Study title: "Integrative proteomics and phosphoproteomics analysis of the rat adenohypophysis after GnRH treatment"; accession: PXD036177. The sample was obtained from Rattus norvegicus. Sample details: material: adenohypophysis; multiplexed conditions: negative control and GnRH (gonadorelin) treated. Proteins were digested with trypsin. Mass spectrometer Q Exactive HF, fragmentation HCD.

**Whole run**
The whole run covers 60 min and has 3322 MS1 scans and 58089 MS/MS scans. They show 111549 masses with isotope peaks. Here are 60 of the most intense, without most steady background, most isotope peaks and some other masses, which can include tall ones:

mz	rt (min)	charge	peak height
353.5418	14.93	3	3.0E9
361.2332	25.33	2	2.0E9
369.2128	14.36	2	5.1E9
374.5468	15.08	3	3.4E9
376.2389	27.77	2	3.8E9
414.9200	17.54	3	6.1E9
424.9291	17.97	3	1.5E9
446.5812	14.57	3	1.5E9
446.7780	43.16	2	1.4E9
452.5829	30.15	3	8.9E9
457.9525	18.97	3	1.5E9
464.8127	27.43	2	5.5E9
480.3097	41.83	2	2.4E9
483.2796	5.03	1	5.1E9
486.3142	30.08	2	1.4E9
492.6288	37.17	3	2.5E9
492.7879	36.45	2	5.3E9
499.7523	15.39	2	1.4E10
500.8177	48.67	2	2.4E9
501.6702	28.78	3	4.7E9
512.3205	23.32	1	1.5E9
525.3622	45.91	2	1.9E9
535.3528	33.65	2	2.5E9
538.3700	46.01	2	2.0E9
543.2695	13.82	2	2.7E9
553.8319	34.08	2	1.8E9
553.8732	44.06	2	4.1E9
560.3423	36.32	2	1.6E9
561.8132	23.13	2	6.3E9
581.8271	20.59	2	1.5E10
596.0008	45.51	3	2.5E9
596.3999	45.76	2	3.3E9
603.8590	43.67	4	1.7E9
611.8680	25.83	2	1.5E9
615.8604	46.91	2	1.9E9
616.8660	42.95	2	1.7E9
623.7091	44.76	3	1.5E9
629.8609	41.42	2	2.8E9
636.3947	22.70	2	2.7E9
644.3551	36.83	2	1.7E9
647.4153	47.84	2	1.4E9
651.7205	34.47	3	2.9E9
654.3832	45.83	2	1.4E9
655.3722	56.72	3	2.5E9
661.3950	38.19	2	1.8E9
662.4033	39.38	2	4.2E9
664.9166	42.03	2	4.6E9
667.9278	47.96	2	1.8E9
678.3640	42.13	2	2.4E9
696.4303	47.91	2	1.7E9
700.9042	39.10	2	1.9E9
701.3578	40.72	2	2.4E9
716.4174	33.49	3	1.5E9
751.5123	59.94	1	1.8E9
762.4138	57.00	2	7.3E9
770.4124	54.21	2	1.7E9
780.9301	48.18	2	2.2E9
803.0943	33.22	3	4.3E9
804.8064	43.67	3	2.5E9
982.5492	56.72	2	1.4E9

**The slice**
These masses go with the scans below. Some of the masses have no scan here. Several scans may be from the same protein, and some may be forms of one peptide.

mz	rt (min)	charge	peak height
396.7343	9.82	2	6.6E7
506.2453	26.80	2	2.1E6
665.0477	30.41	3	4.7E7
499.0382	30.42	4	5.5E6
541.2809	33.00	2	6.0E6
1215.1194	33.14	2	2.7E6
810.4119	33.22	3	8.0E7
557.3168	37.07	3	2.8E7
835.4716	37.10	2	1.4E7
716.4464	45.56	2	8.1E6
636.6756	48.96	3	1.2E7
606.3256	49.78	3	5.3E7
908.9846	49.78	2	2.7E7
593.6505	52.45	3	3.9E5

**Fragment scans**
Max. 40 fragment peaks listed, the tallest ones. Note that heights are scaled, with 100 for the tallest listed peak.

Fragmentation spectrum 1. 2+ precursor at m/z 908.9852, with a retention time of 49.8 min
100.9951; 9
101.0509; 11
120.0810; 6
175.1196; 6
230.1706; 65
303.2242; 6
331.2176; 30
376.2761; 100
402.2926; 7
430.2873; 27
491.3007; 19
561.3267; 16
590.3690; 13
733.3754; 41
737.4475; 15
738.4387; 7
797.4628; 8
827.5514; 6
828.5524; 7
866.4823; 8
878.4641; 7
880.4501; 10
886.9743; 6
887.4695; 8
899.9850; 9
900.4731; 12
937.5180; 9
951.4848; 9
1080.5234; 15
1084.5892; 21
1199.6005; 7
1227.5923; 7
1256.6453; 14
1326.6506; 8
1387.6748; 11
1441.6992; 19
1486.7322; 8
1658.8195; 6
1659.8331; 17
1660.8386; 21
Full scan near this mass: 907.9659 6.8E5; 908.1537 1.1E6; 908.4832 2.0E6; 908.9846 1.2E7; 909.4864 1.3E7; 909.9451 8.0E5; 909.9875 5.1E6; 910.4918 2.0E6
Ion assignments:
- imm(F), 120.0810
- intact tag, 230.1706
- a1, 303.2242
- b1, 331.2176
- y1, 376.2761
- a2, 402.2926
- b2, 430.2873
- y2, 491.3007
- b3, 561.3267
- y3, 590.3690
- b5, 733.3754
- y4, 737.4475
- y5, 866.4823
- b6, 880.4501
- prec-H2O^2, 899.9850
- prec-NH3^2, 900.4731
- y6, 937.5180
- b7, 951.4848
- b8, 1080.5234
- y7, 1084.5892
- y8, 1199.6005
- b9, 1227.5923
- y9, 1256.6453
- b10, 1326.6506
- y10, 1387.6748
- b11, 1441.6992
- y11, 1486.7322
Sequences that fit:
* [TMT6plex]-TVMGDFAQ[Deamidated]FVDK[TMT6plex] (very strong, 99%)
Protein: Albumin (Alb, P02770)

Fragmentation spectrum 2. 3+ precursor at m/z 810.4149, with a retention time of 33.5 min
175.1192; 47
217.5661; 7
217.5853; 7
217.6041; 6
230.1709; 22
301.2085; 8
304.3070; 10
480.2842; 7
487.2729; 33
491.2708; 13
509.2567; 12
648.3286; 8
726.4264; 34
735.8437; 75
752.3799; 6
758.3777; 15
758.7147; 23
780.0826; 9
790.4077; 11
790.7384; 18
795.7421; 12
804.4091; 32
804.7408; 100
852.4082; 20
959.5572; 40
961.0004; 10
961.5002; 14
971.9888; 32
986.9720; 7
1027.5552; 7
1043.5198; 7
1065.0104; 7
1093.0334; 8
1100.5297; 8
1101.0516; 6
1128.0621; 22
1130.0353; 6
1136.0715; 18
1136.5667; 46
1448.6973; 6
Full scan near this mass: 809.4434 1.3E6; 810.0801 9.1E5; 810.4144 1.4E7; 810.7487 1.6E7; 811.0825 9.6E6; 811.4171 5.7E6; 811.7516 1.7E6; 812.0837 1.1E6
Ion assignments:
- y1, 175.1192
- intact tag, 230.1709
- b1, 301.2085
- b5^2, 480.2842
- b3, 487.2729
- y15^3, 648.3286
- y7, 726.4264
- y13^2, 735.8437
- prec-H2O^3, 804.4091
- prec-NH3^3, 804.7408
- b11^2, 852.4082
- b5, 959.5572
- y15^2, 971.9888
- y17^2, 1065.0104
- b17^2, 1128.0621
Sequences that fit:
* [TMT6plex]-AADK[TMT6plex]DNC[Carbamidomethyl]FATEGPNLVAR + a sodium ion in place of a proton (+21.982 Da) (site open) (weak, 40%)
Protein: Albumin (Alb, P02770), if the peptide is right

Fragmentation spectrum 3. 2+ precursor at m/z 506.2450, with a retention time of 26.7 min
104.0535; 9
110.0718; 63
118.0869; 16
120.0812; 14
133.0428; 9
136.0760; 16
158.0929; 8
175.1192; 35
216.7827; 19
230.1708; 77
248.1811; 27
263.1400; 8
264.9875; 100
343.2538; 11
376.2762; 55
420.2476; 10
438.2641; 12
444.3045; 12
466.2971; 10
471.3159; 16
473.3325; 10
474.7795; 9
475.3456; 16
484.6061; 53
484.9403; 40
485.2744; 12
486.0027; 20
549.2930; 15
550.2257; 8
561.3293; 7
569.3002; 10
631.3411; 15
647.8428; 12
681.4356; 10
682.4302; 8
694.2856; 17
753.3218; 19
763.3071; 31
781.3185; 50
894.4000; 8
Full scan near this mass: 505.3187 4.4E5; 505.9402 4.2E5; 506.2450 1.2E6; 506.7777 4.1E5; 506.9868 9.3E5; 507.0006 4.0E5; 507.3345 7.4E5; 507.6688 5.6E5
Ion assignments:
- y1, 118.0869
- imm(C(cam)), 133.0428
- intact tag, 230.1708
- b2, 550.2257
- b4, 694.2856
- a5, 753.3218
- b5-H2O, 763.3071
- b5, 781.3185
- b6, 894.4000
Sequences that fit:
* [TMT6plex]-C[Carbamidomethyl]C[Carbamidomethyl]SGSLV (weak, 40%)
Protein: Albumin (Alb, P02770), if the peptide is right

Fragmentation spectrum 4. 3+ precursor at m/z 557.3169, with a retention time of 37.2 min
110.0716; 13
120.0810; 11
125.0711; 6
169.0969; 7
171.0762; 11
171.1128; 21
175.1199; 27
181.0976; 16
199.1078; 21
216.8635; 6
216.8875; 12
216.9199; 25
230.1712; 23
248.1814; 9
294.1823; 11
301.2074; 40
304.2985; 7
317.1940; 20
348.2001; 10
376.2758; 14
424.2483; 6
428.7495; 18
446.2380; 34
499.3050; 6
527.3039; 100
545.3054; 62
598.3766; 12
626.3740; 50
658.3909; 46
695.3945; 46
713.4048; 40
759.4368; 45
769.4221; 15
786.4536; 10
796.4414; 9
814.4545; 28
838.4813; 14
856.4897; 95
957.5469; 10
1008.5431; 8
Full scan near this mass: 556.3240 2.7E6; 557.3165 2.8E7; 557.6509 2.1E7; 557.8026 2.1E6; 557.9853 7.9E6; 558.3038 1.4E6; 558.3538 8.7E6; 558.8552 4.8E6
Ion assignments:
- int TP-CO, 171.1128
- y1, 175.1199
- int TP-H2O, 181.0976
- int TP, 199.1078
- intact tag, 230.1712
- b1, 301.2074
- y3, 317.1940
- y8^2, 428.7495
- y4, 446.2380
- a3, 499.3050
- b3, 527.3039
- y5, 545.3054
- a4, 598.3766
- b4, 626.3740
- y6, 658.3909
- b5-H2O, 695.3945
- b5, 713.4048
- y7, 759.4368
- a6, 786.4536
- b6-H2O, 796.4414
- b6, 814.4545
- y8-H2O, 838.4813
- y8, 856.4897
- y9, 957.5469
Sequences that fit:
* [TMT6plex]-APQ[Deamidated]VSTPTLVEAAR (very strong, 98%)
Protein: Albumin (Alb, P02770)

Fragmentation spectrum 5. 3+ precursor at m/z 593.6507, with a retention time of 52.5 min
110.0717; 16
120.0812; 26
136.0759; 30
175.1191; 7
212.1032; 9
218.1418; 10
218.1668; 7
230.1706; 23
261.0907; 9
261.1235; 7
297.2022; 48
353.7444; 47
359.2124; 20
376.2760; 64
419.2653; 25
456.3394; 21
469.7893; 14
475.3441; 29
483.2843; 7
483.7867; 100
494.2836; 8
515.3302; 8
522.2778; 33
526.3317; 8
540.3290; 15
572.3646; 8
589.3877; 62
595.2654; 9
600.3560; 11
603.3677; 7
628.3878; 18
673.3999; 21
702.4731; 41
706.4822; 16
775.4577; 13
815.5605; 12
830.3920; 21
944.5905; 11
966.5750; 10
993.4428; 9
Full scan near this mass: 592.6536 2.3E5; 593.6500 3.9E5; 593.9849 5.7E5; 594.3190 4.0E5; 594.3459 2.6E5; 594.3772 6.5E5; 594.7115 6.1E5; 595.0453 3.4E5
Ion assignments:
- imm(Y), 136.0759
- y1, 175.1191
- intact tag, 230.1706
- y4, 515.3302
- y6, 673.3999
- b5, 830.3920
Sequences that fit:
* [TMT6plex]-PC[Carbamidomethyl]VEDYLSAILNR (moderate, 80%)
Protein: Albumin (Alb, P02770), if the peptide is right

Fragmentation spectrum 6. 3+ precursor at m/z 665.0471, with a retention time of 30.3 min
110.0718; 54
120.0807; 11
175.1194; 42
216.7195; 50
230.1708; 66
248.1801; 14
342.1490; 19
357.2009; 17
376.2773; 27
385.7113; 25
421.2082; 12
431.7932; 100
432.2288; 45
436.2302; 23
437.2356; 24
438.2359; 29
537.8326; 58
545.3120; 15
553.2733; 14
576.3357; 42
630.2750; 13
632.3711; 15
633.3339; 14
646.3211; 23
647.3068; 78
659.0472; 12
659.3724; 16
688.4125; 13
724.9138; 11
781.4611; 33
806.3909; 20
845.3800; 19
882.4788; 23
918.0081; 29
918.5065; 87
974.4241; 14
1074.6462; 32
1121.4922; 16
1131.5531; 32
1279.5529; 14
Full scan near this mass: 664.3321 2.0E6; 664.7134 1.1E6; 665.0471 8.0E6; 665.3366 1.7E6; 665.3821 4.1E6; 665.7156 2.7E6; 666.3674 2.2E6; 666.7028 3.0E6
Ion assignments:
- intact tag, 230.1708
- y1, 376.2773
- y3^2, 431.7932
- b2, 432.2288
- y5^2, 537.8326
- b3, 545.3120
- prec-H2O^3, 659.0472
- prec-NH3^3, 659.3724
- y8^2, 724.9138
- y9^2, 781.4611
- b5, 806.3909
- y5, 1074.6462
- b8, 1131.5531
Sequences that fit:
* [TMT6plex]-SDIC[Carbamidomethyl]TLPDK[TMT6plex]EK[TMT6plex] (very strong, 99%)
Protein: Albumin (Alb, P02770)

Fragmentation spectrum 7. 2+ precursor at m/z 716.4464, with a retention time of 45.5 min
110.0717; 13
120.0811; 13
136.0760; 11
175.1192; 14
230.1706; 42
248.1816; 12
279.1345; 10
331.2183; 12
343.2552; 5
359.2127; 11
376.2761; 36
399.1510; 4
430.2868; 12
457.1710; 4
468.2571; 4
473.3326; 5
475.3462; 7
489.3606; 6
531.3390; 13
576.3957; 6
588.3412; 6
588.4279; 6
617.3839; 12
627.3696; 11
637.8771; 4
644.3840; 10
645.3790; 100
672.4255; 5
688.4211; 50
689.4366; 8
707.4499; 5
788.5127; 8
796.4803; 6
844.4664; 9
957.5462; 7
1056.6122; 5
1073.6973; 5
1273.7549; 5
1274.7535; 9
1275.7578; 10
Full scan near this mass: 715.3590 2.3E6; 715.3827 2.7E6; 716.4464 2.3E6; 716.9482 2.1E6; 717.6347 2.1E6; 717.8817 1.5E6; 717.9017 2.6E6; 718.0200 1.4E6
Ion assignments:
- intact tag, 230.1706
- a1, 331.2183
- b1, 359.2127
- y1, 376.2761
- y2, 475.3462
- y3, 588.4279
- b4, 644.3840
- prec-H2O^2, 707.4499
- y5, 788.5127
- b6, 844.4664
- b7, 957.5462
- b8, 1056.6122
- y8, 1073.6973
Sequences that fit:
* [TMT6plex]-Q[Deamidated]TALAELVK[TMT6plex] (very strong, 99%)
Protein: Albumin (Alb, P02770)

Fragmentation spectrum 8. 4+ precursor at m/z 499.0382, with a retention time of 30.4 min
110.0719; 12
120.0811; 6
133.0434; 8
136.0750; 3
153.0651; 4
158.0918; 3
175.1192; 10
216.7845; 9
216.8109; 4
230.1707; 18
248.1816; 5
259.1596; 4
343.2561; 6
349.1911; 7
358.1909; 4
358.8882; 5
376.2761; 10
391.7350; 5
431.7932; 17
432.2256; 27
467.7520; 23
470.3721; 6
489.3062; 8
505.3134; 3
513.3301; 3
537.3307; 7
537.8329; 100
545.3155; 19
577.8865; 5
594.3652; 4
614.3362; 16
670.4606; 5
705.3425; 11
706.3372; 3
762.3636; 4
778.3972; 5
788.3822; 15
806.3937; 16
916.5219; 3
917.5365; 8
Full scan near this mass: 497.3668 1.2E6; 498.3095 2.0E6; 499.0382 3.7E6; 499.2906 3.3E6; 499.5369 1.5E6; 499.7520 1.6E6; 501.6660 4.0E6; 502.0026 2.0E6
Same neutral mass as scan 6, in a different charge state and at about the same time. Recurring here: scan 6's b2, b3, b5, y1, y3^2 and y5^2.
Ion assignments:
- imm(C(cam)), 133.0434
- intact tag, 230.1707
- y5^3, 358.8882
- y1, 376.2761
- y3^2, 431.7932
- b2, 432.2256
- y4^2, 489.3062
- y2, 505.3134
- y5^2, 537.8329
- b3, 545.3155
- y6^2, 594.3652
- b4, 705.3425
- a5, 778.3972
- b5-H2O, 788.3822
- b5, 806.3937
Sequences that fit:
* [TMT6plex]-SDIC[Carbamidomethyl]TLPDK[TMT6plex]EK[TMT6plex] (very strong, 99%)
Protein: Albumin (Alb, P02770)

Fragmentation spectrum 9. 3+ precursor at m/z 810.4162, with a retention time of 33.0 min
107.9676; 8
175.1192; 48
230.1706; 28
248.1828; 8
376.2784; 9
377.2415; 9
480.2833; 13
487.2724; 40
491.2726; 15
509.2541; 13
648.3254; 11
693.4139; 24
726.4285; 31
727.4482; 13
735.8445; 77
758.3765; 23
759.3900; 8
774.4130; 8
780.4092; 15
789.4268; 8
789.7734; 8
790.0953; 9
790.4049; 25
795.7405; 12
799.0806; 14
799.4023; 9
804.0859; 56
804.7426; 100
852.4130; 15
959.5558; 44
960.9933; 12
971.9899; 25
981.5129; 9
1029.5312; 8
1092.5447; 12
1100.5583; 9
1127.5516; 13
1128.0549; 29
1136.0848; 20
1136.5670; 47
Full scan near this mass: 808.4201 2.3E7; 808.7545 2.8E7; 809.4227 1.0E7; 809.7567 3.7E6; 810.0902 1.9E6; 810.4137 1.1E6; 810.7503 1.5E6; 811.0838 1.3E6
Ion assignments: none
Sequences that fit: no reliable match

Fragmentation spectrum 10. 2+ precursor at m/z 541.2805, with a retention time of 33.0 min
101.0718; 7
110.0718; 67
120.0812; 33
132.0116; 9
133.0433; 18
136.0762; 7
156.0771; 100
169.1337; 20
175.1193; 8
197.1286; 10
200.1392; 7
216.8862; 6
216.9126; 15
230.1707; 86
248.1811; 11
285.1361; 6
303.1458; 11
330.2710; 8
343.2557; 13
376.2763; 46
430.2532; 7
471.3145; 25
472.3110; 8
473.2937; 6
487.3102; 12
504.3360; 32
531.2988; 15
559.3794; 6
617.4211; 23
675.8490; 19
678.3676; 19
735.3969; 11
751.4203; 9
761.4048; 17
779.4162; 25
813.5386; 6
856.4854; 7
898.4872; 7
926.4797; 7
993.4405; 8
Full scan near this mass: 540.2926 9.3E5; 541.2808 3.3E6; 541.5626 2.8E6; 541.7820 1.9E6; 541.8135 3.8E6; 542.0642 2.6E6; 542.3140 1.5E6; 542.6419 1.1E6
Ion assignments:
- imm(H), 110.0718
- imm(F), 120.0812
- y1, 156.0771
- intact tag, 230.1707
- y2-H2O, 285.1361
- y2, 303.1458
- b2, 430.2532
- b3, 531.2988
- b4, 678.3676
- a5, 751.4203
- b5-H2O, 761.4048
- b5, 779.4162
- a6, 898.4872
- b6, 926.4797
Sequences that fit:
* [TMT6plex]-AETFTFH (very strong, 98%)
Protein: Albumin (Alb, P02770)

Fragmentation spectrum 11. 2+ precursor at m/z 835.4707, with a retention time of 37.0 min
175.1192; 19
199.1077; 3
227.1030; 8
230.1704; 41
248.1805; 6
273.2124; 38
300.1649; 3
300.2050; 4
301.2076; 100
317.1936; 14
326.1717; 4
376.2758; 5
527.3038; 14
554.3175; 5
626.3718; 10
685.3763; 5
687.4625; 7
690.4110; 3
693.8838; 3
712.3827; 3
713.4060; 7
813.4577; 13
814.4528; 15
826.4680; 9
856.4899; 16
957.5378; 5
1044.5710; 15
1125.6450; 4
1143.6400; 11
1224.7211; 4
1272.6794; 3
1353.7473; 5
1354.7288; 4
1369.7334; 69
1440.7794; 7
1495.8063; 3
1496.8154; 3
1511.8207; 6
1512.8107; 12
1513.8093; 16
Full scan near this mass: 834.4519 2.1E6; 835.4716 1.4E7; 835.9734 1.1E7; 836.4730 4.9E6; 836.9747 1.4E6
Same neutral mass as scan 4, at another charge and at about the same time. The peaks in common include that scan's b3, b4, b5, b6, y1, y3, y8 and y9.
Ion assignments:
- y1, 175.1192
- int TP, 199.1077
- int PQ[Deamidated], 227.1030
- intact tag, 230.1704
- a1, 273.2124
- y3-NH3, 300.1649
- b1, 301.2076
- y3, 317.1936
- int PQ[Deamidated]V, 326.1717
- b3, 527.3038
- b4, 626.3718
- y13^2, 685.3763
- b5, 713.4060
- b6, 814.4528
- prec-H2O^2, 826.4680
- y8, 856.4899
- y9, 957.5378
- y10, 1044.5710
- b9, 1125.6450
- y11, 1143.6400
- y12, 1272.6794
- b11, 1353.7473
- y13, 1369.7334
Sequences that fit:
* [TMT6plex]-APQ[Deamidated]VSTPTLVEAAR (very strong, 99%)
Protein: Albumin (Alb, P02770)

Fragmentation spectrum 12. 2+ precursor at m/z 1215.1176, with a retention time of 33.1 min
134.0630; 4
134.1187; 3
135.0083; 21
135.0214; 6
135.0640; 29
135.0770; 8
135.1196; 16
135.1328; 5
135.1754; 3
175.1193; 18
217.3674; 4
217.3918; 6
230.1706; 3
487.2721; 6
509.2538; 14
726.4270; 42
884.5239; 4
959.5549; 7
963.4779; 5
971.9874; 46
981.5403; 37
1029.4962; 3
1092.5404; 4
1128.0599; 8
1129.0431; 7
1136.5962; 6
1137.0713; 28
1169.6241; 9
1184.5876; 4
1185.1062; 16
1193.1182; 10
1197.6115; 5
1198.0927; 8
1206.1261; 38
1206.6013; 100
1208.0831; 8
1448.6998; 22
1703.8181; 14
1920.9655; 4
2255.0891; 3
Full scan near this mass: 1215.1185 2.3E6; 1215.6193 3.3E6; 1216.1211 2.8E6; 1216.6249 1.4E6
Ion assignments:
- y1, 175.1193
- intact tag, 230.1706
- b3, 509.2538
- y7, 726.4270
- b5, 981.5403
- y16^2, 1029.4962
- b16^2, 1092.5404
- b17^2, 1128.0599
- prec-H2O^2, 1206.1261
- prec-NH3^2, 1206.6013
- y13, 1448.6998
- b11, 1703.8181
- y15, 1920.9655
- b17, 2255.0891
Sequences that fit:
* [TMT6plex]-AADK[TMT6plex]DNC[Carbamidomethyl]FATEGPNLVAR and a sodium ion in place of a proton (+21.982 Da), position not fixed by the fragments (weak, 40%)
Protein: Albumin (Alb, P02770), if the peptide is right

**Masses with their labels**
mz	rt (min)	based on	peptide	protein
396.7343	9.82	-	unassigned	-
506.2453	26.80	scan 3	[TMT6plex]-C[Carbamidomethyl]C[Carbamidomethyl]SGSLV (only a guess)	Alb, if the peptide is right
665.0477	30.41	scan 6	[TMT6plex]-SDIC[Carbamidomethyl]TLPDK[TMT6plex]EK[TMT6plex]	Alb
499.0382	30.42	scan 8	[TMT6plex]-SDIC[Carbamidomethyl]TLPDK[TMT6plex]EK[TMT6plex]	Alb
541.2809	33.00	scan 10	[TMT6plex]-AETFTFH	Alb
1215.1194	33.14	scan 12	[TMT6plex]-AADK[TMT6plex]DNC[Carbamidomethyl]FATEGPNLVAR with a sodium ion in place of a proton (+21.982 Da) (unlocalised) (only a guess)	Alb, if the peptide is right
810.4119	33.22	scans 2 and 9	[TMT6plex]-AADK[TMT6plex]DNC[Carbamidomethyl]FATEGPNLVAR + a sodium ion in place of a proton (+21.982 Da) (site open) (only a guess)	Alb, if the peptide is right
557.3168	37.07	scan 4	[TMT6plex]-APQ[Deamidated]VSTPTLVEAAR	Alb
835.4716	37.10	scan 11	[TMT6plex]-APQ[Deamidated]VSTPTLVEAAR	Alb
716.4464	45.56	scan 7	[TMT6plex]-Q[Deamidated]TALAELVK[TMT6plex]	Alb
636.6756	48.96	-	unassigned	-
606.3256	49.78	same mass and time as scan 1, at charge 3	[TMT6plex]-TVMGDFAQ[Deamidated]FVDK[TMT6plex]	Alb
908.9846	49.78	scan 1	[TMT6plex]-TVMGDFAQ[Deamidated]FVDK[TMT6plex]	Alb
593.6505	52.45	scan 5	[TMT6plex]-PC[Carbamidomethyl]VEDYLSAILNR (uncertain)	Alb, if the peptide is right

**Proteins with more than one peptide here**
- Scans 1, 4, 6, 7, 8, 10 and 11: 5 peptides of Albumin (Alb, P02770). These scans cover residues 439-452, 528-545, 550-558 and 570-581 of its 608 residues. Scans 2, 3, 5 and 12 may belong here too.